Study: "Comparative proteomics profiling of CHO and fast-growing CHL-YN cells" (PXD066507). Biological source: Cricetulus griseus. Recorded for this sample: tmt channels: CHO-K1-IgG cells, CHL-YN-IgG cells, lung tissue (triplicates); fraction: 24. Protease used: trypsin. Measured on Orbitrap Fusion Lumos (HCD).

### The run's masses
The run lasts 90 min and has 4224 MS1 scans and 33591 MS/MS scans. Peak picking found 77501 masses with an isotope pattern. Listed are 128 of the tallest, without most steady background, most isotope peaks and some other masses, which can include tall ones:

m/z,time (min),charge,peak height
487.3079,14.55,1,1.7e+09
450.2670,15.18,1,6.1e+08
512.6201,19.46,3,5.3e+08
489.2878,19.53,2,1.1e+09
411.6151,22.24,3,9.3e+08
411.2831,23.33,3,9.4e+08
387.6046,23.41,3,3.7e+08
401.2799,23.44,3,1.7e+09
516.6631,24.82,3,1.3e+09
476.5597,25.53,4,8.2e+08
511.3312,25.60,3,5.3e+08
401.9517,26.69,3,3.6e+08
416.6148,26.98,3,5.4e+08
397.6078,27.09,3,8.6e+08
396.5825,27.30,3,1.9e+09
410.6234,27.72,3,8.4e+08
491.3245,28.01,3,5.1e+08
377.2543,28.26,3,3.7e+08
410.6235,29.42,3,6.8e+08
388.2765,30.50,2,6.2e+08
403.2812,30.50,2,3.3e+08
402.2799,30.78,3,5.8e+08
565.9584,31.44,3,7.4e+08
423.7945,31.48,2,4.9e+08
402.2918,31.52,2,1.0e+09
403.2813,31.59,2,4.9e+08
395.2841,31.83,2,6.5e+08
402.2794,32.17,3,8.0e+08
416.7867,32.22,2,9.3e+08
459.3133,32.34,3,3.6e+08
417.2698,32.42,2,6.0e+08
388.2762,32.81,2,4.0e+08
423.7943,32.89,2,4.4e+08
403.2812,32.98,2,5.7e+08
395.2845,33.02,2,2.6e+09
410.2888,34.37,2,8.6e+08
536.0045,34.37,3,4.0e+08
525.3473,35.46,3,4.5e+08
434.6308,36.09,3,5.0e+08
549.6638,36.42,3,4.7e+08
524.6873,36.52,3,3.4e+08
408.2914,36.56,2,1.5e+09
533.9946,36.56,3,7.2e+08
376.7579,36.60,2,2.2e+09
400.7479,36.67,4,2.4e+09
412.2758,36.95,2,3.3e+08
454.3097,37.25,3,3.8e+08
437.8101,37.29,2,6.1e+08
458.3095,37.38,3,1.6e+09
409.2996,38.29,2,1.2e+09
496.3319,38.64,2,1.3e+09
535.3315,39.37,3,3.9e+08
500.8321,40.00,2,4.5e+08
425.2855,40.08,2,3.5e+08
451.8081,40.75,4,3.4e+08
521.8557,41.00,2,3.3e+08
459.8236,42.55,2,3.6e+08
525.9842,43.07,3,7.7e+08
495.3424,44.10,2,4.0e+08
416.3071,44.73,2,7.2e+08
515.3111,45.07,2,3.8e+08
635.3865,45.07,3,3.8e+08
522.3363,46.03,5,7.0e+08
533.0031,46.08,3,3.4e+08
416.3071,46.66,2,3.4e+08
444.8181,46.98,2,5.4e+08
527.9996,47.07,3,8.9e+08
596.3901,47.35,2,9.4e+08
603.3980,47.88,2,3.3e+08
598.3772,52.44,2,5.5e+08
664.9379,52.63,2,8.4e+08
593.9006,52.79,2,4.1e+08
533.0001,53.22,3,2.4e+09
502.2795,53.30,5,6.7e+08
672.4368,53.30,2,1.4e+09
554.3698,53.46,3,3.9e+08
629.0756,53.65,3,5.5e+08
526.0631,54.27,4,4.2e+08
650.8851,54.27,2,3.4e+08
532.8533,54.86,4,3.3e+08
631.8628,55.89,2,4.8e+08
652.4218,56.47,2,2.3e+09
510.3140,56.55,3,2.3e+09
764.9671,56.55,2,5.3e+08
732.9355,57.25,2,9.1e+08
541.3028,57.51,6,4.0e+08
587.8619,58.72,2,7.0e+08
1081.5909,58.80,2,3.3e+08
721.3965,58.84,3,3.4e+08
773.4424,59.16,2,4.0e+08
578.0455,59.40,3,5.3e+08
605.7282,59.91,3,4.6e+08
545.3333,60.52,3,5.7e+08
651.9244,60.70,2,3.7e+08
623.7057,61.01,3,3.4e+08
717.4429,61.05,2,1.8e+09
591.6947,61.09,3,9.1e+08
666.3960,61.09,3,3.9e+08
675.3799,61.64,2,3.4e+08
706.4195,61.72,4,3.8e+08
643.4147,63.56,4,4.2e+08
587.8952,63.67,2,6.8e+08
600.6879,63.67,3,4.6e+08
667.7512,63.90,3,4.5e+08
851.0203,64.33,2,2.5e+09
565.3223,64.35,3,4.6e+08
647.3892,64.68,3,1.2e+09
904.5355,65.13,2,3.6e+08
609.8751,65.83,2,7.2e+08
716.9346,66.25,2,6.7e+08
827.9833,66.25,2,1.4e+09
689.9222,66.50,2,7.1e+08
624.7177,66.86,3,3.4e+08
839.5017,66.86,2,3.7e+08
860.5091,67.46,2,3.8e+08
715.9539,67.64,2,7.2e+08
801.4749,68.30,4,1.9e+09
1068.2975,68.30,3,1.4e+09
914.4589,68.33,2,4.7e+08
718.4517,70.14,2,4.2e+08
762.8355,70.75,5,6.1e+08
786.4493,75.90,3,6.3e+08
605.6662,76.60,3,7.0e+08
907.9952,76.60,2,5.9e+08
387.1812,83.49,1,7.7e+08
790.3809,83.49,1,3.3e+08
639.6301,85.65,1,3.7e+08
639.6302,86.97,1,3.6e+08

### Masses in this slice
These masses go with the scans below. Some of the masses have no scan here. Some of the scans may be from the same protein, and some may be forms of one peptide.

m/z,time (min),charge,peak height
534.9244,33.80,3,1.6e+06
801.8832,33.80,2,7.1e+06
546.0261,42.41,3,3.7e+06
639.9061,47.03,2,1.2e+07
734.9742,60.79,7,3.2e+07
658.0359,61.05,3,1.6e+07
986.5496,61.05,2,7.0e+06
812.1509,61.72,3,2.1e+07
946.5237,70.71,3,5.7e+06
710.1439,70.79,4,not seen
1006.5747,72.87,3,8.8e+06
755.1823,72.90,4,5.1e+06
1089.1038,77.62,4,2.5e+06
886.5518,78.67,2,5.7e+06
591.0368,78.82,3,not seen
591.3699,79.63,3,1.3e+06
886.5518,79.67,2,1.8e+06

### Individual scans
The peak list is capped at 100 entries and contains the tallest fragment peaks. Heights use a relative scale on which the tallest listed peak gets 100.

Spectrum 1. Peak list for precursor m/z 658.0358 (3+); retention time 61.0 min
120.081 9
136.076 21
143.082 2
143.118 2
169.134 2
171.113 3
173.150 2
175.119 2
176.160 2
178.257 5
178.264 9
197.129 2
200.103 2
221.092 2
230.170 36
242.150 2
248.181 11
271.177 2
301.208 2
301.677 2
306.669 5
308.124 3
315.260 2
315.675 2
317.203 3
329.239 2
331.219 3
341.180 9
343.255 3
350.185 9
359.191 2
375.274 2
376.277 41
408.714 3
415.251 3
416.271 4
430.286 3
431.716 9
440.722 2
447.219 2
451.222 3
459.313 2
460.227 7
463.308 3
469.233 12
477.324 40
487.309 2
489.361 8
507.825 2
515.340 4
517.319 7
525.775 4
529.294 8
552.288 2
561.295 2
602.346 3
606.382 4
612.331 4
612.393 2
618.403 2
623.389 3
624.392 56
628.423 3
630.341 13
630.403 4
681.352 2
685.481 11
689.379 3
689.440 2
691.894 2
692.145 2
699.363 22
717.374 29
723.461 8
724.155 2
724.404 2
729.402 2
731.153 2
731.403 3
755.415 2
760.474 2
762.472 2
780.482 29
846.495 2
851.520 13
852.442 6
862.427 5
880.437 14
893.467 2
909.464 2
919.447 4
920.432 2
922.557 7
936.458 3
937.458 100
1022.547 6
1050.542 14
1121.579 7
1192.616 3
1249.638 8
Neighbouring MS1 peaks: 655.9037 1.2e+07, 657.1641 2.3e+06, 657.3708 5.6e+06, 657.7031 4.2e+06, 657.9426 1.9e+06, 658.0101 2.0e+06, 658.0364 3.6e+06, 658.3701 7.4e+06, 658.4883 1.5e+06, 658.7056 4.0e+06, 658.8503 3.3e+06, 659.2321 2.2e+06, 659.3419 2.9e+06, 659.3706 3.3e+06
Annotated peaks:
376.277: y1 +K[TMT6plex]
477.324: y2 +T
624.392: y3 +F
723.461: y4 +V
780.482: y5 +G
851.520: y6 +A
922.557: y7 +A
301.208: b1 +[TMT6plex]-A
415.251: b2 +N
529.294: b3 +N
630.341: b4 +T
717.374: b5 +S
880.437: b6 +Y
937.458: b7 +G
1050.542: b8 +L
1121.579: b9 +A
1192.616: b10 +A
1249.638: b11 +G
459.313: y2-H2O
606.382: y3-H2O
762.472: y5-H2O
612.331: b4-H2O
699.363: b5-H2O
862.427: b6-H2O
919.447: b7-H2O
920.432: b7-NH3
602.346: a4
689.379: a5
852.442: a6
909.464: a7
1022.547: a8
143.082: AA internal
143.118: GL-CO internal
171.113: GL internal
200.103: AAG internal
221.092: YG internal
242.150: GLA internal
308.124: SYG internal
120.081: F immonium
136.076: Y immonium
230.170: cleaved tag
Putative peptide: [TMT6plex]-ANNTSYGLAAGVFTK[TMT6plex]
How sure: 99%
Other contenders: none

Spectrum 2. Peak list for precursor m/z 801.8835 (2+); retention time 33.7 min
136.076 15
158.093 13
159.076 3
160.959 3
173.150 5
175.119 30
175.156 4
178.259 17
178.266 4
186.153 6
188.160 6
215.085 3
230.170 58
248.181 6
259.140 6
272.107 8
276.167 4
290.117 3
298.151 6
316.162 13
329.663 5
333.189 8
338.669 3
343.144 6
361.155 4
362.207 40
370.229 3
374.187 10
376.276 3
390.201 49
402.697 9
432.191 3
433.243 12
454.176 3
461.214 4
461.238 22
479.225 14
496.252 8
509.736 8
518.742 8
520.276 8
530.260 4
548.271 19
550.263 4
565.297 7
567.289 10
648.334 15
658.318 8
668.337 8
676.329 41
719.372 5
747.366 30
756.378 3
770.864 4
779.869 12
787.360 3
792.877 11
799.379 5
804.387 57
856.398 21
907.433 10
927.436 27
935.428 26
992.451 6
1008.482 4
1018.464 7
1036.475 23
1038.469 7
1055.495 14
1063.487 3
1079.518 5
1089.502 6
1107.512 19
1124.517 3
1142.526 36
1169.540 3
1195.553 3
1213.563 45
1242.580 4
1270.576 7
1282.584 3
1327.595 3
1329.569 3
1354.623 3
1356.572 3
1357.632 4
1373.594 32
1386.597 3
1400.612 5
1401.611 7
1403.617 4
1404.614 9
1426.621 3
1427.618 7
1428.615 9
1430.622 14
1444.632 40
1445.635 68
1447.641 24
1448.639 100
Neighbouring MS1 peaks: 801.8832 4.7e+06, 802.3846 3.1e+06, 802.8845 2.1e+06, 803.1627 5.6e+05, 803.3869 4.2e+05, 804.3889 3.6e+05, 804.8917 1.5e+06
Annotated peaks:
175.119: y1 +R
276.167: y2 +T
333.189: y3 +G
496.252: y4 +Y
567.289: y5 +A
668.337: y6 +T
799.379: y7 +M
856.398: y8 +G
927.436: y9 +A
1055.495: y10 +Q
1142.526: y11 +S
1213.563: y12 +A
390.201: b1 +[TMT6plex]-C[Carbamidomethyl]
461.238: b2 +A
548.271: b3 +S
676.329: b4 +Q
747.366: b5 +A
804.387: b6 +G
935.428: b7 +M
1036.475: b8 +T
1107.512: b9 +A
1270.576: b10 +Y
1327.595: b11 +G
158.093: y1-NH3
259.140: y2-NH3
316.162: y3-NH3
479.225: y4-NH3
550.263: y5-NH3
1038.469: y10-NH3
1124.517: y11-H2O
1195.553: y12-H2O
530.260: b3-H2O
658.318: b4-H2O
787.360: b6-NH3
1018.464: b8-H2O
1089.502: b9-H2O
362.207: a1
433.243: a2
520.276: a3
648.334: a4
719.372: a5
907.433: a7
1008.482: a8
1079.518: a9
1242.580: a10
792.877: prec-H2O(2+)
159.076: AS internal
272.107: GMT-H2O internal
290.117: GMT internal
361.155: AGMT internal
136.076: Y immonium
230.170: cleaved tag
Putative peptide: [TMT6plex]-C[Carbamidomethyl]ASQAGMTAYGTR
How sure: 99%
Other contenders: none

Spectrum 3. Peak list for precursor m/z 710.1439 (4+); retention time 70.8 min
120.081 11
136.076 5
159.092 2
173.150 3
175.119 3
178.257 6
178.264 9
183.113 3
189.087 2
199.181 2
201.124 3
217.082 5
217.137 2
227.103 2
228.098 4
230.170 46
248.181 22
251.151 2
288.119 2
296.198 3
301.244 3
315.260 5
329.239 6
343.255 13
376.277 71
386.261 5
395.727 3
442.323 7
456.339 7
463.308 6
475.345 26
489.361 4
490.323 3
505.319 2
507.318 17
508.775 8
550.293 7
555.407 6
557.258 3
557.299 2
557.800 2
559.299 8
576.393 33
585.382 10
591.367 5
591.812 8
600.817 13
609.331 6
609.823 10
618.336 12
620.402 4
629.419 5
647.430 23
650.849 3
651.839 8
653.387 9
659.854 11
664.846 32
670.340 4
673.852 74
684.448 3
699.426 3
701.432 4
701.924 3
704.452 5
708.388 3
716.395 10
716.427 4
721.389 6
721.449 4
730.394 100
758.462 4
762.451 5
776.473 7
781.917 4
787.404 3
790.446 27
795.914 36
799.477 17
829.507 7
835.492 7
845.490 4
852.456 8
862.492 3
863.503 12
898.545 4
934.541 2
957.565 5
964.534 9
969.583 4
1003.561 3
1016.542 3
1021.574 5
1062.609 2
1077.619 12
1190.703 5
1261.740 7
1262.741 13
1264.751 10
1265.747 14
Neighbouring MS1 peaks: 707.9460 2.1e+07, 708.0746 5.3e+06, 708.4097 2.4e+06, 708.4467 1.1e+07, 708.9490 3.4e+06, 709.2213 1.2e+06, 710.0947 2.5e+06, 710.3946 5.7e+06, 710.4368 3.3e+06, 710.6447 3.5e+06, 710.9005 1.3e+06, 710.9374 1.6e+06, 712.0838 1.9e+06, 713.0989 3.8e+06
Annotated peaks:
376.277: y1 +K[TMT6plex]
475.345: y2 +V
576.393: y3 +T
647.430: y4 +A
776.473: y5 +E
863.503: y6 +S
934.541: y7 +A
1021.574: y8 +S
343.255: b1 +[TMT6plex]-I
490.323: b2 +F
653.387: b3 +Y
790.446: b4 +H
395.727: b4(2+)
1016.542: b6 +PE
508.775: b6(2+)
559.299: b7(2+) +T
609.823: b8(2+) +T
673.852: b9(2+) +Q
730.394: b10(2+) +L
795.914: b11(2+) +M
852.456: b12(2+) +I
629.419: y4-H2O
758.462: y5-H2O
845.490: y6-H2O
1003.561: y8-H2O
550.293: b7-H2O(2+)
600.817: b8-H2O(2+)
664.846: b9-H2O(2+)
721.389: b10-H2O(2+)
787.404: b11-NH3(2+)
315.260: a1
762.451: a4
183.113: LS-H2O internal
189.087: SE-CO internal
201.124: LS internal
217.082: SE internal
227.103: PE internal
288.119: ASE internal
557.258: PETTQ internal
670.340: PETTQL internal
120.081: F immonium
136.076: Y immonium
230.170: cleaved tag
Putative peptide: [TMT6plex]-IFYHPETTQLMILSASEATVK[TMT6plex]
How sure: 99%
Other contenders: none

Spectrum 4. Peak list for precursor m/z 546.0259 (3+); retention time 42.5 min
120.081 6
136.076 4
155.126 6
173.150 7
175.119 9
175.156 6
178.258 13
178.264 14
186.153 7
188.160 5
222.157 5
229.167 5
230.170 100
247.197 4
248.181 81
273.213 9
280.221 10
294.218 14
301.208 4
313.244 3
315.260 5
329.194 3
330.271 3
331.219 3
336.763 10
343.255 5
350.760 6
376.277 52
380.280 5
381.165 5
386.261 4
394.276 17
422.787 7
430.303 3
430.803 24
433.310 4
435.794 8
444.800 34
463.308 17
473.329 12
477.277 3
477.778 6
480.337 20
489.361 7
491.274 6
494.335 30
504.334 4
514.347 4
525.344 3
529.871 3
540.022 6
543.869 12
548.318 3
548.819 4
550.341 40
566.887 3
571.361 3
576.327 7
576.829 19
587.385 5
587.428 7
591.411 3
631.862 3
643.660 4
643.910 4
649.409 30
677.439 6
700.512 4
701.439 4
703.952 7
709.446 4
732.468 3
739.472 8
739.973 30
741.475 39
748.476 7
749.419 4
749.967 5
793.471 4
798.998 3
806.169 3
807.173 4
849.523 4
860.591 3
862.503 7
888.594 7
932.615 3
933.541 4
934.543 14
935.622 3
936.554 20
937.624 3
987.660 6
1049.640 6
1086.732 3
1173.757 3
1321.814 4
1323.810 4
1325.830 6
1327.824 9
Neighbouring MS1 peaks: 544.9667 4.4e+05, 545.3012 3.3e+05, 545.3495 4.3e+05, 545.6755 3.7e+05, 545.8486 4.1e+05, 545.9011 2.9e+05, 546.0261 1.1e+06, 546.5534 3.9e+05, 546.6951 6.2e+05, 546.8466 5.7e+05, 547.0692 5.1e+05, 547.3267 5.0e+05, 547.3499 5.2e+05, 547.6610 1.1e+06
Annotated peaks:
376.277: y1 +K[TMT6plex]
463.308: y2 +S
550.341: y3 +S
649.409: y4 +V
748.476: y5 +V
849.523: y6 +T
936.554: y7 +S
1049.640: y8 +I
587.428: b1 +[TMT6plex]-K[TMT6plex]
294.218: b1(2+)
700.512: b2 +I
350.760: b2(2+)
394.276: b3(2+) +S
888.594: b4 +T
444.800: b4(2+)
987.660: b5 +V
494.335: b5(2+)
1086.732: b6 +V
543.869: b6(2+)
1173.757: b7 +S
587.385: b7(2+)
435.794: b4-H2O(2+)
540.022: prec-H2O(3+)
230.170: cleaved tag
Putative peptide: [TMT6plex]-K[TMT6plex]ISTVVSSK[TMT6plex]
How sure: 99%
Other contenders: none

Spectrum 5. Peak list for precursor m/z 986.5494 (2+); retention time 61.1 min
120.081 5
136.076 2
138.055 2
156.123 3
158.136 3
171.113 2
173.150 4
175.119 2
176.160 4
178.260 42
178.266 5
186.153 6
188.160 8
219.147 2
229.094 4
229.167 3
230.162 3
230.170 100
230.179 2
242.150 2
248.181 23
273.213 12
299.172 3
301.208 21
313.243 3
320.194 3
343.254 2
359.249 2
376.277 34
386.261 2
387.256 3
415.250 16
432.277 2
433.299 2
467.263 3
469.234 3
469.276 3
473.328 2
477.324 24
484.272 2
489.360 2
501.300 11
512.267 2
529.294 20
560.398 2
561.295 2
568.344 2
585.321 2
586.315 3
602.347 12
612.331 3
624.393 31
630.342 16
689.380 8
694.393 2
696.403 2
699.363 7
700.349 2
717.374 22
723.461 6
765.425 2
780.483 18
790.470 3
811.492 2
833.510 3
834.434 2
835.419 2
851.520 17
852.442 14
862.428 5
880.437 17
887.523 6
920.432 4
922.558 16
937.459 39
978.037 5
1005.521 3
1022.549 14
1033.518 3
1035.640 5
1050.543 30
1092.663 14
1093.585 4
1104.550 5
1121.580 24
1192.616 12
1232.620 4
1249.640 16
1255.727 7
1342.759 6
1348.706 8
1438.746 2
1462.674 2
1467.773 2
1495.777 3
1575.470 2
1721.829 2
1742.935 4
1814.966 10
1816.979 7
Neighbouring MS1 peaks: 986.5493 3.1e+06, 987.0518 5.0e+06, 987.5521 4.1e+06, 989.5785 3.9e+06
The same neutral mass as scan 1, at another charge and at about the same time. The peaks in common include that scan's b11, y1, y2, y3, y4, y5, y6 and y7.
Annotated peaks:
376.277: y1 +K[TMT6plex]
477.324: y2 +T
624.393: y3 +F
723.461: y4 +V
780.483: y5 +G
851.520: y6 +A
922.558: y7 +A
1035.640: y8 +L
1092.663: y9 +G
1255.727: y10 +Y
1342.759: y11 +S
301.208: b1 +[TMT6plex]-A
415.250: b2 +N
529.294: b3 +N
630.342: b4 +T
717.374: b5 +S
880.437: b6 +Y
937.459: b7 +G
1050.543: b8 +L
1121.580: b9 +A
1192.616: b10 +A
1249.640: b11 +G
1348.706: b12 +V
1495.777: b13 +F
359.249: y1-NH3
833.510: y6-H2O
512.267: b3-NH3
612.331: b4-H2O
699.363: b5-H2O
700.349: b5-NH3
862.428: b6-H2O
920.432: b7-NH3
1033.518: b8-NH3
1104.550: b9-NH3
1232.620: b11-NH3
273.213: a1
387.256: a2
501.300: a3
602.347: a4
689.380: a5
852.442: a6
1022.549: a8
1093.585: a9
1467.773: a13
978.037: prec-NH3(2+)
171.113: GL internal
229.094: NN internal
242.150: GLA internal
299.172: AAGV internal
120.081: F immonium
136.076: Y immonium
230.170: cleaved tag
Putative peptide: [TMT6plex]-ANNTSYGLAAGVFTK[TMT6plex]
How sure: 99%
Other contenders: none

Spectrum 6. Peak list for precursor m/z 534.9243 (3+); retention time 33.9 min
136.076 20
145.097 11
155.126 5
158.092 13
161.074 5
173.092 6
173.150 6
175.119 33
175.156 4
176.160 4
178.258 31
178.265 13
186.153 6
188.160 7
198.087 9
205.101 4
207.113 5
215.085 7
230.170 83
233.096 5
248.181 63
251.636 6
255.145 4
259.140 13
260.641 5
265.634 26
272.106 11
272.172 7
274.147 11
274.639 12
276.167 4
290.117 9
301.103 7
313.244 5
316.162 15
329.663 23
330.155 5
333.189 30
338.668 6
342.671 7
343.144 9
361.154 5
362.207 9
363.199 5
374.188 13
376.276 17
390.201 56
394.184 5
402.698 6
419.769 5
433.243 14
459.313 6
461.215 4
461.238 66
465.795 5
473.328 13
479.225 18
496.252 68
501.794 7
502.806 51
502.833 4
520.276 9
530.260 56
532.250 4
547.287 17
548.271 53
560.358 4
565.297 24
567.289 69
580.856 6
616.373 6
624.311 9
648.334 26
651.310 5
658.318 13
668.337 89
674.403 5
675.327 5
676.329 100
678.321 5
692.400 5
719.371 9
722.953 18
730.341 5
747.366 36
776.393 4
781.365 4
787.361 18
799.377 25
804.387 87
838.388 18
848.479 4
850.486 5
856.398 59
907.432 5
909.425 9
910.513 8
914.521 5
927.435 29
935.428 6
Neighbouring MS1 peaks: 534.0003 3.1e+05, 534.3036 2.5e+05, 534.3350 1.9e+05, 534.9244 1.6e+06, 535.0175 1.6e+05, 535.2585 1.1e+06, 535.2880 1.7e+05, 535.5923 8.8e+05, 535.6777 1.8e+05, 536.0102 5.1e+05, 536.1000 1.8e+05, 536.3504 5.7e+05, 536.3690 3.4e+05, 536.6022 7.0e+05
The same neutral mass as scan 2, in a different charge state and at about the same time. Shared peaks include that scan's y2, y3, y4, y5, y6, y7, y8 and y9.
Annotated peaks:
175.119: y1 +R
276.167: y2 +T
333.189: y3 +G
496.252: y4 +Y
567.289: y5 +A
668.337: y6 +T
799.377: y7 +M
856.398: y8 +G
927.435: y9 +A
390.201: b1 +[TMT6plex]-C[Carbamidomethyl]
461.238: b2 +A
548.271: b3 +S
676.329: b4 +Q
747.366: b5 +A
804.387: b6 +G
935.428: b7 +M
158.092: y1-NH3
259.140: y2-NH3
316.162: y3-NH3
479.225: y4-NH3
651.310: y6-NH3
781.365: y7-H2O
838.388: y8-H2O
909.425: y9-H2O
530.260: b3-H2O
658.318: b4-H2O
730.341: b5-NH3
787.361: b6-NH3
362.207: a1
433.243: a2
520.276: a3
648.334: a4
719.371: a5
776.393: a6
907.432: a7
145.097: TA-CO internal
173.092: TA internal
205.101: MT-CO internal
215.085: MT-H2O internal
233.096: MT internal
272.106: GMT-H2O internal
290.117: GMT internal
361.154: AGMT internal
136.076: Y immonium
230.170: cleaved tag
Putative peptide: [TMT6plex]-C[Carbamidomethyl]ASQAGMTAYGTR
How sure: 99%
Other contenders: none

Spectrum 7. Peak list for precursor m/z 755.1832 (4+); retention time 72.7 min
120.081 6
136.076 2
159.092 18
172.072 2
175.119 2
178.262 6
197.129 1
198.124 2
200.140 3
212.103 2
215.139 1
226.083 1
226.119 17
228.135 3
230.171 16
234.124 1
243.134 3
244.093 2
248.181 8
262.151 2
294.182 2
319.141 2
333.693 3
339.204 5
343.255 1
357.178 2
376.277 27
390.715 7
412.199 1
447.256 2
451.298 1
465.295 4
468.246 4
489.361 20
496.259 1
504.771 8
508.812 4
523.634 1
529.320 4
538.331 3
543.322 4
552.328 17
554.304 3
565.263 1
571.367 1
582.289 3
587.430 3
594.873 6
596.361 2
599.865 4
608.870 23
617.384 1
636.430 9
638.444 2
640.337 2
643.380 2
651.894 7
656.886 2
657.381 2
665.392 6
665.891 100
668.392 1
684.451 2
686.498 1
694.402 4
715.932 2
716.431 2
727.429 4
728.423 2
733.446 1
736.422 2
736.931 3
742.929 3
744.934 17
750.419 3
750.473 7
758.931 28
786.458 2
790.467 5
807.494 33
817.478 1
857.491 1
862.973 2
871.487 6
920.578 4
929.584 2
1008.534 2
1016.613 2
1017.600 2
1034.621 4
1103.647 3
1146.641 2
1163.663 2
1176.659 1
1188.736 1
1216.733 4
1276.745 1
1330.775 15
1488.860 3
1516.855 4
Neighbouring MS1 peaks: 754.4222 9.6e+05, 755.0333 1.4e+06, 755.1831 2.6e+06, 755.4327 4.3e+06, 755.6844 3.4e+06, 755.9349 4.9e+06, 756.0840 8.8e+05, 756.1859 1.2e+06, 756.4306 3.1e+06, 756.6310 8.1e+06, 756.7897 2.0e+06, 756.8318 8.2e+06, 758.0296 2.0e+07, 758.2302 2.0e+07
Annotated peaks:
376.277: y1 +K[TMT6plex]
489.361: y2 +I
636.430: y3 +F
750.473: y4 +N
807.494: y5 +G
920.578: y6 +I
1034.621: y7 +N
1163.663: y8 +E
1276.745: y9 +L
587.430: b1 +[TMT6plex]-K[TMT6plex]
686.498: b2 +V
929.584: b4 +NE
465.295: b4(2+)
1016.613: b5 +S
508.812: b5(2+)
1103.647: b6 +S
552.328: b6(2+)
1216.733: b7 +L
608.870: b7(2+)
1330.775: b8 +N
665.891: b8(2+)
1516.855: b9 +W
758.931: b9(2+)
871.487: b11(2+) +PQ
733.446: y4-NH3
790.467: y5-NH3
1017.600: y7-NH3
1146.641: y8-NH3
543.322: b6-H2O(2+)
599.865: b7-H2O(2+)
656.886: b8-H2O(2+)
657.381: b8-NH3(2+)
750.419: b9-NH3(2+)
862.973: b11-NH3(2+)
1188.736: a7
1488.860: a9
172.072: GN internal
198.124: PQ-CO internal
200.140: LN-CO internal
215.139: LE-CO internal
226.083: NE-H2O internal
226.119: PQ internal
228.135: LN internal
243.134: LE internal
244.093: NE internal
319.141: GNF internal
339.204: PQL internal
357.178: LEN internal
412.199: WPQ internal
468.246: PQLE internal
582.289: PQLEN internal
120.081: F immonium
159.092: W immonium
230.171: cleaved tag
Putative peptide: [TMT6plex]-K[TMT6plex]VNESSLNWPQLENIGNFIK[TMT6plex]
How sure: 99%
Other contenders: none

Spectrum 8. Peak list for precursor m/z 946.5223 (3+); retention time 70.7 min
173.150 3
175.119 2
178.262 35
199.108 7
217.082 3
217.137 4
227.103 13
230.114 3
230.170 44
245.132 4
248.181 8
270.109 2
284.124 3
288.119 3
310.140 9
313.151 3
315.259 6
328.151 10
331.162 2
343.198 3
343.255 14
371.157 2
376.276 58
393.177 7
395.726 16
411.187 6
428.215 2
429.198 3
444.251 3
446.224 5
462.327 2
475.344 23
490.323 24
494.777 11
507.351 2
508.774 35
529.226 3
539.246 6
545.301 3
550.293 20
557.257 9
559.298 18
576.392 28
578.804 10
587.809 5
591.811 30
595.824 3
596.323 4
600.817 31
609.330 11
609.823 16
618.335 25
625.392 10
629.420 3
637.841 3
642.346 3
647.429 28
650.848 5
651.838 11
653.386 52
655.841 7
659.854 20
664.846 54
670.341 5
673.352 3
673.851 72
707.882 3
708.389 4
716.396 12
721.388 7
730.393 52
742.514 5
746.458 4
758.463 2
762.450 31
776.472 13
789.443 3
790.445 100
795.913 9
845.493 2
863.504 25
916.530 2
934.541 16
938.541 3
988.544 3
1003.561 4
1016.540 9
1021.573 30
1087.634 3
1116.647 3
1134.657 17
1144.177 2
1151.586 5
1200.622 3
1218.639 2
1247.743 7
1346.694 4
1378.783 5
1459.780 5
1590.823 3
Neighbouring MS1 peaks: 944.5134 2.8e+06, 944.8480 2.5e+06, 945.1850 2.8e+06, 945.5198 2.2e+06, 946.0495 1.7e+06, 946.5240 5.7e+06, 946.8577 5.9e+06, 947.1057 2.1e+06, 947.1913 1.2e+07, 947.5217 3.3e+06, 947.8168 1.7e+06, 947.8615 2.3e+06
The same neutral mass as scan 3, at another charge and at about the same time. Recurring here: scan 3's y1, y2, y3, y4, y5, y6, y7 and y8.
Annotated peaks:
376.276: y1 +K[TMT6plex]
475.344: y2 +V
576.392: y3 +T
647.429: y4 +A
776.472: y5 +E
863.504: y6 +S
934.541: y7 +A
1021.573: y8 +S
1134.657: y9 +L
1247.743: y10 +I
1378.783: y11 +M
343.255: b1 +[TMT6plex]-I
490.323: b2 +F
653.386: b3 +Y
790.445: b4 +H
395.726: b4(2+)
444.251: b5(2+) +P
1016.540: b6 +E
508.774: b6(2+)
559.298: b7(2+) +T
1218.639: b8 +T
609.823: b8(2+)
1346.694: b9 +Q
673.851: b9(2+)
1459.780: b10 +L
730.393: b10(2+)
1590.823: b11 +M
795.913: b11(2+)
629.420: y4-H2O
758.463: y5-H2O
845.493: y6-H2O
916.530: y7-H2O
1003.561: y8-H2O
1116.647: y9-H2O
550.293: b7-H2O(2+)
1200.622: b8-H2O
600.817: b8-H2O(2+)
664.846: b9-H2O(2+)
721.388: b10-H2O(2+)
315.259: a1
462.327: a2
625.392: a3
762.450: a4
988.544: a6
199.108: PE-CO internal
217.082: SE internal
217.137: LM-CO internal
227.103: PE internal
230.114: TQ internal
245.132: LM internal
270.109: ASE-H2O internal
288.119: ASE internal
310.140: PET-H2O internal
313.151: TTQ-H2O internal
328.151: PET internal
331.162: TTQ internal
343.198: TQL internal
429.198: PETT internal
557.257: PETTQ internal
670.341: PETTQL internal
230.170: cleaved tag
Putative peptide: [TMT6plex]-IFYHPETTQLMILSASEATVK[TMT6plex]
How sure: 99%
Other contenders: none

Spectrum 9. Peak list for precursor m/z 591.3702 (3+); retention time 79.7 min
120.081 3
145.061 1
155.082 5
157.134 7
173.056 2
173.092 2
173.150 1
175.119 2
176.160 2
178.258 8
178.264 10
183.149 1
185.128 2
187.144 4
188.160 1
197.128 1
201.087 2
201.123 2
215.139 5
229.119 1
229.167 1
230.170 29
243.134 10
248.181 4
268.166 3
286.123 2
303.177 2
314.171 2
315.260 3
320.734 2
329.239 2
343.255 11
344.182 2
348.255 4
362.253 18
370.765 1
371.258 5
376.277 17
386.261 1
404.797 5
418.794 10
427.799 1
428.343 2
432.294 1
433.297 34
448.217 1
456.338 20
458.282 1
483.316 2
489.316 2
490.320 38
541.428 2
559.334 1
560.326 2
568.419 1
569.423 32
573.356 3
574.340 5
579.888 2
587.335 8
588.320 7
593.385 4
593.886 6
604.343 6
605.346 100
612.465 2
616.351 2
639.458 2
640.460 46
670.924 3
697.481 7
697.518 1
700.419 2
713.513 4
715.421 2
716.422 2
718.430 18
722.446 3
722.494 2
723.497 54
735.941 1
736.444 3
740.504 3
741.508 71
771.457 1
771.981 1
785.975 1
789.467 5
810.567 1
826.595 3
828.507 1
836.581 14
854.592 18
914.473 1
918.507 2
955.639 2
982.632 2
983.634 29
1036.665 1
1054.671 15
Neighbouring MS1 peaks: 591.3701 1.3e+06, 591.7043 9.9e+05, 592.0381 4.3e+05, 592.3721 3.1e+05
Annotated peaks:
376.277: y1 +K[TMT6plex]
433.297: y2 +G
490.320: y3 +G
605.346: y4 +N[Deamidated]
303.177: y4(2+)
718.430: y5 +I
789.467: y6 +A
918.507: y7 +E
715.421: y12(2+)
343.255: b1 +[TMT6plex]-L
456.338: b2 +L
569.423: b3 +L
640.460: b4 +A
741.508: b5 +T
854.592: b6 +L
983.634: b7 +E
1054.671: b8 +A
587.335: y4-H2O
588.320: y4-NH3
723.497: b5-H2O
836.581: b6-H2O
1036.665: b8-H2O
315.260: a1
428.343: a2
541.428: a3
612.465: a4
713.513: a5
826.595: a6
955.639: a7
145.061: N[Deamidated]G-CO internal
155.082: AT-H2O internal
157.134: LA-CO internal
173.056: N[Deamidated]G internal
173.092: AT internal
185.128: LA internal
187.144: TL-CO internal
197.128: TL-H2O internal
201.087: EA internal
201.123: IN[Deamidated]-CO internal
215.139: TL internal
229.119: IN[Deamidated] internal
243.134: LE internal
314.171: LEA internal
344.182: TLE internal
230.170: cleaved tag
Putative peptide: [TMT6plex]-LLLATLEAIN[Deamidated]GGK[TMT6plex]
How sure: 99%
Other contenders: none

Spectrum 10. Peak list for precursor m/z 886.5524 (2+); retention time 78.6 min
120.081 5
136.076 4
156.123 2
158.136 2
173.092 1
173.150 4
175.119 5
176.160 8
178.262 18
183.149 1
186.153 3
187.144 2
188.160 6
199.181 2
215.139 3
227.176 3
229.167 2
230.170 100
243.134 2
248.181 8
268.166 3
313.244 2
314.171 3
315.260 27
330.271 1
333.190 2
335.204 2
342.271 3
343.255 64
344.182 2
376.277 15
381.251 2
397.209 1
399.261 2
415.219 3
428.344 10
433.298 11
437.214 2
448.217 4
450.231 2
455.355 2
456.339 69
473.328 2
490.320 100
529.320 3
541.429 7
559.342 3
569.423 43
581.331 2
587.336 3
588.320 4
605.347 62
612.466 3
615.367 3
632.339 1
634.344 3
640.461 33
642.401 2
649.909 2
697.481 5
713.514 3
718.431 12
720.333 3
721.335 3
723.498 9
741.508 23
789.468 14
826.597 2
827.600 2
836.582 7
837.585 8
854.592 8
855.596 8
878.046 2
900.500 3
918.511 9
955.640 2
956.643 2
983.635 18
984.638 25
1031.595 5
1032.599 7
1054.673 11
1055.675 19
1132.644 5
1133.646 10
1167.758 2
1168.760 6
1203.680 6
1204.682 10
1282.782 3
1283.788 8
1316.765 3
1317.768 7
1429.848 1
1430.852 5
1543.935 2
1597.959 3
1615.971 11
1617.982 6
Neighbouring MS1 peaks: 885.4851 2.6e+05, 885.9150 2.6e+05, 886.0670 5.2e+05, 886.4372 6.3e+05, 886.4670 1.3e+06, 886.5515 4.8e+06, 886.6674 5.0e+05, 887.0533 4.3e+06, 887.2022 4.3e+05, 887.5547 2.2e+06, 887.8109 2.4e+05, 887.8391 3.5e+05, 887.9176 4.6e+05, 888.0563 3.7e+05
Same neutral mass as scan 9, in a different charge state. Shared peaks include scan 9's b8, y1, y2, y3, y4, y5, y6 and y7.
Annotated peaks:
376.277: y1 +K[TMT6plex]
433.298: y2 +G
490.320: y3 +G
605.347: y4 +N[Deamidated]
718.431: y5 +I
789.468: y6 +A
918.511: y7 +E
1031.595: y8 +L
1132.644: y9 +T
1203.680: y10 +A
1316.765: y11 +L
1429.848: y12 +L
343.255: b1 +[TMT6plex]-L
456.339: b2 +L
569.423: b3 +L
640.461: b4 +A
741.508: b5 +T
854.592: b6 +L
983.635: b7 +E
1054.673: b8 +A
1167.758: b9 +I
1282.782: b10 +N[Deamidated]
587.336: y4-H2O
588.320: y4-NH3
900.500: y7-H2O
723.498: b5-H2O
836.582: b6-H2O
315.260: a1
428.344: a2
541.429: a3
612.466: a4
713.514: a5
826.597: a6
955.640: a7
878.046: prec-NH3(2+)
173.092: AT internal
187.144: TL-CO internal
199.181: LL-CO internal
215.139: TL internal
227.176: LL internal
243.134: LE internal
314.171: LEA internal
344.182: TLE internal
399.261: LLAT internal
415.219: ATLE internal
230.170: cleaved tag
855.596: b6 13C
956.643: a7 13C
Putative peptide: [TMT6plex]-LLLATLEAIN[Deamidated]GGK[TMT6plex]
How sure: 99%
Other contenders: none

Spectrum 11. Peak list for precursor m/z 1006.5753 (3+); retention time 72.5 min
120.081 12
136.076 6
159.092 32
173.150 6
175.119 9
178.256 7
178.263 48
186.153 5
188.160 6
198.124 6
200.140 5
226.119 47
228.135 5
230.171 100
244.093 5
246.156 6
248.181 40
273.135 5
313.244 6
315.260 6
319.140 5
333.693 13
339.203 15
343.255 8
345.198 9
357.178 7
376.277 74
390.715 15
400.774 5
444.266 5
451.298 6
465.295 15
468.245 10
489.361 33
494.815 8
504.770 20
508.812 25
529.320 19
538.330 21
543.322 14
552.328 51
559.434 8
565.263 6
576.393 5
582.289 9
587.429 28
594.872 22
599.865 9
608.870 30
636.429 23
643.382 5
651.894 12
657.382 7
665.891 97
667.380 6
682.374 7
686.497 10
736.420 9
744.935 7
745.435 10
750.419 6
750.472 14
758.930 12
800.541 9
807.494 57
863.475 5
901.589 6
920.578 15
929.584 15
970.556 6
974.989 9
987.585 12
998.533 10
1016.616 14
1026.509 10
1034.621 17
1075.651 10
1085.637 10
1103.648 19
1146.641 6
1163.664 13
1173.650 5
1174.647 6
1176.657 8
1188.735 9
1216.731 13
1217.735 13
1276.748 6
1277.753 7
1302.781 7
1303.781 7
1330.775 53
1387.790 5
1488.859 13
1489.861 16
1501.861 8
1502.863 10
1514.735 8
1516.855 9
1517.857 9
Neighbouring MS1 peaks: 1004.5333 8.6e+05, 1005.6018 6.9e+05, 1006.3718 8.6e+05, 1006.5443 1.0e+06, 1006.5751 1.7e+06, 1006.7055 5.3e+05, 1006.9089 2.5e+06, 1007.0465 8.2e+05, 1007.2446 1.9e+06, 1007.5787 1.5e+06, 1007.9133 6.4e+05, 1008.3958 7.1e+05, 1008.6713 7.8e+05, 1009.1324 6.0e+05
Same neutral mass as scan 7, at another charge and at about the same time. Shared peaks include that scan's y2, y3, y4, y5, y6, y7, y8 and y9.
Annotated peaks:
376.277: y1 +K[TMT6plex]
489.361: y2 +I
636.429: y3 +F
750.472: y4 +N
807.494: y5 +G
920.578: y6 +I
1034.621: y7 +N
1163.664: y8 +E
1276.748: y9 +L
1501.861: y11 +PQ
587.429: b1 +[TMT6plex]-K[TMT6plex]
686.497: b2 +V
800.541: b3 +N
400.774: b3(2+)
929.584: b4 +E
465.295: b4(2+)
1016.616: b5 +S
508.812: b5(2+)
1103.648: b6 +S
552.328: b6(2+)
1216.731: b7 +L
608.870: b7(2+)
1330.775: b8 +N
665.891: b8(2+)
1516.855: b9 +W
758.930: b9(2+)
1146.641: y8-NH3
1387.790: y10-NH3
1085.637: b6-H2O
543.322: b6-H2O(2+)
599.865: b7-H2O(2+)
657.382: b8-NH3(2+)
750.419: b9-NH3(2+)
559.434: a1
901.589: a4
1075.651: a6
1188.735: a7
1302.781: a8
1488.859: a9
198.124: PQ-CO internal
200.140: LN-CO internal
226.119: PQ internal
228.135: LN internal
244.093: NE internal
319.140: GNF internal
339.203: PQL internal
357.178: LEN internal
468.245: PQLE internal
582.289: PQLEN internal
120.081: F immonium
159.092: W immonium
230.171: cleaved tag
1217.735: b7 13C
1277.753: y9 13C
1303.781: a8 13C
1489.861: a9 13C
1502.863: y11 13C
1517.857: b9 13C
Putative peptide: [TMT6plex]-K[TMT6plex]VNESSLNWPQLENIGNFIK[TMT6plex]
How sure: 99%
Other contenders: none

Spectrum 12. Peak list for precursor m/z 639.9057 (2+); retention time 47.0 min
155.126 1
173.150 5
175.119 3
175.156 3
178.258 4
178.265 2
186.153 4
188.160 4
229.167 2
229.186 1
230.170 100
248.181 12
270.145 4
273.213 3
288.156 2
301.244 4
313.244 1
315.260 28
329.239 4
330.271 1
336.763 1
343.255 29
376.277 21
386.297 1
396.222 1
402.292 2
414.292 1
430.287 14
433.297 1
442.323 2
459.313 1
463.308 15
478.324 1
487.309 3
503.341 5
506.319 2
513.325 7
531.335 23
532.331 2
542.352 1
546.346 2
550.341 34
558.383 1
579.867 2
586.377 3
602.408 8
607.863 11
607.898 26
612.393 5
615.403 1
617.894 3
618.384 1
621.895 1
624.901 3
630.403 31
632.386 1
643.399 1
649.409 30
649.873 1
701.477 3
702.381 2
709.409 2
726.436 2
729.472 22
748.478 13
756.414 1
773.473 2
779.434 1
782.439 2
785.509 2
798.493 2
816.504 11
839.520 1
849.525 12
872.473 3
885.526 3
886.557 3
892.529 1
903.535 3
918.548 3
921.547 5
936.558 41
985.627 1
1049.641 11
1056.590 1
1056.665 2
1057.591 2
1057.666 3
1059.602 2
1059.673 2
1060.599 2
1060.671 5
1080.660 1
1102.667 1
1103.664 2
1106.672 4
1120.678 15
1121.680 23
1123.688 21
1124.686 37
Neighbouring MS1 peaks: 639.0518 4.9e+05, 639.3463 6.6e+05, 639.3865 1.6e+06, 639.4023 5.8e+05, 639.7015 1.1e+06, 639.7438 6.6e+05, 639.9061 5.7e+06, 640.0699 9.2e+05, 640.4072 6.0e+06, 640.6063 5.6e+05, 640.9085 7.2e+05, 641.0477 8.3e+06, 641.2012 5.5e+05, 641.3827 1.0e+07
Compared with scan 4, this peptide measures about 357.26 Da lighter. Shared peaks include scan 4's y1, y2, y3, y4, y5, y6 and y7. Moved by the same mass: scan 4's b2 to 343.255 (b1 here), b4 to 531.335 (b3 here), b5 to 630.403 (b4 here), b6 to 729.472 (b5 here), b7 to 816.504 (b6 here).
Annotated peaks:
376.277: y1 +K[TMT6plex]
463.308: y2 +S
550.341: y3 +S
649.409: y4 +V
748.478: y5 +V
849.525: y6 +T
936.558: y7 +S
343.255: b1 +[TMT6plex]-I
430.287: b2 +S
531.335: b3 +T
630.403: b4 +V
729.472: b5 +V
816.504: b6 +S
903.535: b7 +S
532.331: y3-H2O
632.386: y4-NH3
918.548: y7-H2O
513.325: b3-H2O
612.393: b4-H2O
798.493: b6-H2O
885.526: b7-H2O
315.260: a1
402.292: a2
503.341: a3
602.408: a4
701.477: a5
270.145: STV-H2O internal
288.156: STV internal
230.170: cleaved tag
Putative peptide: [TMT6plex]-ISTVVSSK[TMT6plex]
How sure: 99%
Other contenders: none

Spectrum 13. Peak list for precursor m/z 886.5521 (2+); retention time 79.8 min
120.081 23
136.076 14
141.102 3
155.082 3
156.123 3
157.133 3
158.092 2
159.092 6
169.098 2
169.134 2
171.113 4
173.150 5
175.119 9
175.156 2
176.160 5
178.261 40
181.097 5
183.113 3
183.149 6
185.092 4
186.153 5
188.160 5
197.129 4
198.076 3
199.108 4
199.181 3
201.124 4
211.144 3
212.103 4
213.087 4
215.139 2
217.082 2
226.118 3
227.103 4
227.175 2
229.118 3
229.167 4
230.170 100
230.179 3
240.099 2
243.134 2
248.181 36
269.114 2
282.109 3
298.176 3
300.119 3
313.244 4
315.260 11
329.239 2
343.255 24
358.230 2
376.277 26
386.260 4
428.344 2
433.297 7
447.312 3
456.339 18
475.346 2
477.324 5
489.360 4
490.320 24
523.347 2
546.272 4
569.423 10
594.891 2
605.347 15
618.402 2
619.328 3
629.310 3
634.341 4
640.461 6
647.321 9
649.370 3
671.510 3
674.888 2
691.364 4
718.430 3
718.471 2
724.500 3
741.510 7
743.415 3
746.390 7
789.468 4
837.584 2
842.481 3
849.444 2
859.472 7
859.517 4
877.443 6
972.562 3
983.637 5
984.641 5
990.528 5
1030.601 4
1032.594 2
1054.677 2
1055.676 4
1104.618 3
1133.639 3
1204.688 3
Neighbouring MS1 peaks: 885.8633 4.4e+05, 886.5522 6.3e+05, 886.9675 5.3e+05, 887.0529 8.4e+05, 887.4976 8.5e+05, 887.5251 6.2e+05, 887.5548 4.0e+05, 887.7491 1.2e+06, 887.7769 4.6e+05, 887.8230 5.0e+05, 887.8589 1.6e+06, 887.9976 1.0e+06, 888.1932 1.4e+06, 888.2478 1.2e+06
Same precursor as scan 10. Recurring here: that scan's b7, b8, y1, y2, y3, y4, y5 and y6.
Annotated peaks:
376.277: y1 +K[TMT6plex]
433.297: y2 +G
490.320: y3 +G
605.347: y4 +N[Deamidated]
718.430: y5 +I
789.468: y6 +A
343.255: b1 +[TMT6plex]-L
456.339: b2 +L
569.423: b3 +L
640.461: b4 +A
741.510: b5 +T
983.637: b7 +LE
1054.677: b8 +A
315.260: a1
428.344: a2
230.170: cleaved tag
984.641: b7 13C
Putative peptide: [TMT6plex]-LLLATLEAIN[Deamidated]GGK[TMT6plex]
How sure: 99%
Other contenders: none

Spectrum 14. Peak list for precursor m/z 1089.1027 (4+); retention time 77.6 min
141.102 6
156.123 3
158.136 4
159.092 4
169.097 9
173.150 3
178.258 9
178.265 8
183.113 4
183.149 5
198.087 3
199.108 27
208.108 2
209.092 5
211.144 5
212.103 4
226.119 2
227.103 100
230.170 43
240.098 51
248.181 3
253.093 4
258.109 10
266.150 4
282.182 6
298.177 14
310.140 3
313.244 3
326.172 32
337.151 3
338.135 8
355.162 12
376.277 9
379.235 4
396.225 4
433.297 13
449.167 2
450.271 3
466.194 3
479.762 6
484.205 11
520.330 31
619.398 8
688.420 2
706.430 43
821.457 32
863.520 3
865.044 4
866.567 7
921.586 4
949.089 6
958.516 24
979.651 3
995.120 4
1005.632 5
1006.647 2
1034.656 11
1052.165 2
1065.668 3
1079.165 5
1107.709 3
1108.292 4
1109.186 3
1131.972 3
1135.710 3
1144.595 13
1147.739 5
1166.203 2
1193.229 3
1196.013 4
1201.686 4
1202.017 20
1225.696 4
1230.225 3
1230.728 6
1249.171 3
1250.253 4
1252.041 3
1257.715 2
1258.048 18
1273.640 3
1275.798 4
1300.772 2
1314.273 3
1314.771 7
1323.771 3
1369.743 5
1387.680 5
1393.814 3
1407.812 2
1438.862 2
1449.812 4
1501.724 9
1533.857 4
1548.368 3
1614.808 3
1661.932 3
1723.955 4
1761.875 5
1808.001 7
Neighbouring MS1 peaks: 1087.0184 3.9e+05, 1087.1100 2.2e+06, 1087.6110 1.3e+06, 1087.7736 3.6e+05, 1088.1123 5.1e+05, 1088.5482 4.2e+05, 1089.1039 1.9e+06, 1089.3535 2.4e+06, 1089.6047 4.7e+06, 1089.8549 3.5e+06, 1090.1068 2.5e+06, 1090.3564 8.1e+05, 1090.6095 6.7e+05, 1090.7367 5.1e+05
Annotated peaks:
376.277: y1 +K[TMT6plex]
433.297: y2 +G
520.330: y3 +S
619.398: y4 +V
706.430: y5 +S
821.457: y6 +D
958.516: y7 +H
479.762: y7(2+)
1144.595: y8 +W
1273.640: y9 +E
1387.680: y10 +N
1501.724: y11 +N
1614.808: y12 +I
1761.875: y13 +F
1201.686: y25(3+)
1257.715: y27(3+) +PA
258.109: b2 +[Acetyl]-SQ
355.162: b3 +P
484.205: b4 +E
688.420: y5-H2O
240.098: b2-H2O
337.151: b3-H2O
338.135: b3-NH3
466.194: b4-H2O
266.150: PAP internal
282.182: APL internal
326.172: PEV internal
379.235: PAPL internal
396.225: PLAN internal
450.271: PAPLA internal
866.567: PLANLK[TMT6plex] internal
159.092: W immonium
230.170: cleaved tag
Putative peptide: [Acetyl]-SQPEVPAPLANLK[TMT6plex]IQYTK[TMT6plex]IFINNEWHDSVSGK[TMT6plex]
How sure: 99%
Other contenders: none

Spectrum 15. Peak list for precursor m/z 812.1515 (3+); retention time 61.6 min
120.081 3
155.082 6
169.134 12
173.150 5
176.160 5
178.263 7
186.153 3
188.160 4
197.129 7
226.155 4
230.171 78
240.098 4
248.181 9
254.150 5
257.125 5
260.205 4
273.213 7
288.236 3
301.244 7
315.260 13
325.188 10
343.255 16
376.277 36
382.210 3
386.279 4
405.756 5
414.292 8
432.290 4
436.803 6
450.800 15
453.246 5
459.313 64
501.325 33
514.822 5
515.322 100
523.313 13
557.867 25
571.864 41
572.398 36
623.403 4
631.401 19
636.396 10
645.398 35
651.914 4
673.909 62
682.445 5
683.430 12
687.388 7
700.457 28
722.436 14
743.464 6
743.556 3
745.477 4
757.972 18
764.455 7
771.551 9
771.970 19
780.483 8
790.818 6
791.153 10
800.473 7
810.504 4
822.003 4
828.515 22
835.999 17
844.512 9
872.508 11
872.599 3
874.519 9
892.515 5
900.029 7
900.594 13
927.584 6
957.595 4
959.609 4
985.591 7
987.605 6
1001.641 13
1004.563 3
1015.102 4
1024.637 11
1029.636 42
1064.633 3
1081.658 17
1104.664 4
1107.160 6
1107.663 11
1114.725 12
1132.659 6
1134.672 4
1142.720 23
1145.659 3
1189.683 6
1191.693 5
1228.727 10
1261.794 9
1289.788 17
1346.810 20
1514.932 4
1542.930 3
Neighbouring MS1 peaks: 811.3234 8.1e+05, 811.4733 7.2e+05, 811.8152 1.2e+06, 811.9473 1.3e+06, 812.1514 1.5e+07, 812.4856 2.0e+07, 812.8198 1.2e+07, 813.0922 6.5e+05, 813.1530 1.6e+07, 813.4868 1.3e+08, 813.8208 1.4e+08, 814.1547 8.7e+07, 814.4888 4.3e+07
Annotated peaks:
376.277: y1 +K[TMT6plex]
523.313: y2 +M[Oxidation]
636.396: y3 +I
764.455: y4 +Q
892.515: y5 +Q
1145.659: y8 +GPV
343.255: b1 +[TMT6plex]-I
414.292: b2 +A
771.551: b3 +K[TMT6plex]
386.279: b3(2+)
900.594: b4 +E
450.800: b4(2+)
1029.636: b5 +E
515.322: b5(2+)
1142.720: b6 +I
571.864: b6(2+)
1289.788: b7 +F
645.398: b7(2+)
1346.810: b8 +G
673.909: b8(2+)
722.436: b9(2+) +P
1542.930: b10 +V
771.970: b10(2+)
835.999: b11(2+) +Q
900.029: b12(2+) +Q
459.313: y2-CH4SO
572.398: y3-CH4SO
700.457: y4-CH4SO
828.515: y5-CH4SO
927.584: y6-CH4SO
1024.637: y7-CH4SO
1081.658: y8-CH4SO
1228.727: y9-CH4SO
315.260: a1
743.556: a3
872.599: a4
1001.641: a5
1114.725: a6
1261.794: a7
1514.932: a10
790.818: prec-CH4SO(3+)
155.082: GP internal
169.134: PV-CO internal
197.129: PV internal
254.150: GPV internal
257.125: QQ internal
325.188: PVQ internal
382.210: GPVQ internal
453.246: PVQQ internal
687.388: AK[TMT6plex]EE internal
120.081: F immonium
230.171: cleaved tag
791.153: prec-CH4SO(3+) 13C
Putative peptide: [TMT6plex]-IAK[TMT6plex]EEIFGPVQQIM[Oxidation]K[TMT6plex]
How sure: 99%
Other contenders: none

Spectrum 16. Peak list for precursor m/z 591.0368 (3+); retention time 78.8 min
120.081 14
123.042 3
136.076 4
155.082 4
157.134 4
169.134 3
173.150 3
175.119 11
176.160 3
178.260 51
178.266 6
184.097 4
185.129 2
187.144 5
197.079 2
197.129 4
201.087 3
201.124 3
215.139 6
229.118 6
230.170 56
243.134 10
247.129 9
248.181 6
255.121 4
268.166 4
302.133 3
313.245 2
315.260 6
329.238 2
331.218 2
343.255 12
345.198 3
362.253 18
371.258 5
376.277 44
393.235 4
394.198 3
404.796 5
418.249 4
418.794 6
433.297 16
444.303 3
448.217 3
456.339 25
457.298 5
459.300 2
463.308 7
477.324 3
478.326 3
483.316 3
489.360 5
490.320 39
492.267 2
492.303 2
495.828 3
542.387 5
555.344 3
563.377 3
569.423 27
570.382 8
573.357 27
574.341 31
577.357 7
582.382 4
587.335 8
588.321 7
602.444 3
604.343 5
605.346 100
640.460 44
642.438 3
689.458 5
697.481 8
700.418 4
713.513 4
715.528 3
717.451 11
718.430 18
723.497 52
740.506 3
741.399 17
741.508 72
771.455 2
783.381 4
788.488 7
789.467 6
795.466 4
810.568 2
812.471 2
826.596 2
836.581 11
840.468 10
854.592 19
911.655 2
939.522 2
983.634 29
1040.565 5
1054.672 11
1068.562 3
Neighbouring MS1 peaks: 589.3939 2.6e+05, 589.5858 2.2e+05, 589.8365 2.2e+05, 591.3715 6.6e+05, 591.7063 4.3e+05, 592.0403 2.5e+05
Against scan 9, this peptide measures about 1.00 Da lighter. Recurring here: scan 9's b4, b5, b6, b7, b8, y1, y2 and y3.
Annotated peaks:
376.277: y1 +K[TMT6plex]
433.297: y2 +G
490.320: y3 +G
717.451: y5 +IN
788.488: y6 +A
343.255: b1 +[TMT6plex]-L
456.339: b2 +L
569.423: b3 +L
640.460: b4 +A
741.508: b5 +T
854.592: b6 +L
983.634: b7 +E
1054.672: b8 +A
587.335: y4-NH3
700.418: y5-NH3
771.455: y6-NH3
723.497: b5-H2O
836.581: b6-H2O
315.260: a1
713.513: a5
826.596: a6
157.134: LA-CO internal
185.129: LA internal
187.144: TL-CO internal
197.129: TL-H2O internal
201.087: EA internal
215.139: TL internal
243.134: LE internal
230.170: cleaved tag
Putative peptide: [TMT6plex]-LLLATLEAINGGK[TMT6plex]
How sure: 90%
Other contenders: none

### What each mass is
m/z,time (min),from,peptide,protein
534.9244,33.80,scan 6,[TMT6plex]-C[Carbamidomethyl]ASQAGMTAYGTR,Cnn3
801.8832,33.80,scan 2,[TMT6plex]-C[Carbamidomethyl]ASQAGMTAYGTR,Cnn3
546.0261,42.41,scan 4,[TMT6plex]-K[TMT6plex]ISTVVSSK[TMT6plex],Signal recognition particle 14 kDa protein (G3HHU4)
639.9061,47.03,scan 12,[TMT6plex]-ISTVVSSK[TMT6plex],Signal recognition particle 14 kDa protein (G3HHU4)
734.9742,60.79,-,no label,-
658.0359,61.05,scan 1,[TMT6plex]-ANNTSYGLAAGVFTK[TMT6plex],aldehyde dehydrogenase (NAD(+)) (A0A9J7FNL7)
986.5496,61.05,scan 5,[TMT6plex]-ANNTSYGLAAGVFTK[TMT6plex],aldehyde dehydrogenase (NAD(+)) (A0A9J7FNL7)
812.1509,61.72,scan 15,[TMT6plex]-IAK[TMT6plex]EEIFGPVQQIM[Oxidation]K[TMT6plex],aldehyde dehydrogenase (NAD(+)) (A0A9J7FNL7)
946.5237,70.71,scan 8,[TMT6plex]-IFYHPETTQLMILSASEATVK[TMT6plex],FXR1
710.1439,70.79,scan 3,[TMT6plex]-IFYHPETTQLMILSASEATVK[TMT6plex],FXR1
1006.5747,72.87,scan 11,[TMT6plex]-K[TMT6plex]VNESSLNWPQLENIGNFIK[TMT6plex],Cnn3
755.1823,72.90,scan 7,[TMT6plex]-K[TMT6plex]VNESSLNWPQLENIGNFIK[TMT6plex],Cnn3
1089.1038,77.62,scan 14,[Acetyl]-SQPEVPAPLANLK[TMT6plex]IQYTK[TMT6plex]IFINNEWHDSVSGK[TMT6plex],aldehyde dehydrogenase (NAD(+)) (A0A9J7FNL7)
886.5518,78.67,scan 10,[TMT6plex]-LLLATLEAIN[Deamidated]GGK[TMT6plex],aldehyde dehydrogenase (NAD(+)) (A0A9J7FNL7)
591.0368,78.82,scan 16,[TMT6plex]-LLLATLEAINGGK[TMT6plex],aldehyde dehydrogenase (NAD(+)) (A0A9J7FNL7)
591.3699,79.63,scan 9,[TMT6plex]-LLLATLEAIN[Deamidated]GGK[TMT6plex],aldehyde dehydrogenase (NAD(+)) (A0A9J7FNL7)
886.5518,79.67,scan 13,[TMT6plex]-LLLATLEAIN[Deamidated]GGK[TMT6plex],aldehyde dehydrogenase (NAD(+)) (A0A9J7FNL7)

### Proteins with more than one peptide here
- Scans 1, 5, 9, 10, 13, 14, 15 and 16: 4 peptides of aldehyde dehydrogenase (NAD(+)) (LOC100768654, A0A9J7FNL7). These scans cover residues 2-33, 98-110, 393-407 and 418-432 of its 498 residues.
- Scans 2, 6, 7 and 11: 2 peptides of Calponin (Cnn3, A0A3L7IED2). These scans cover residues 72-91 and 173-185 of its 330 residues.
- Scans 4 and 12: 2 peptides of Signal recognition particle 14 kDa protein (I79_010204, G3HHU4). These scans cover residues 66-74 of its 121 residues.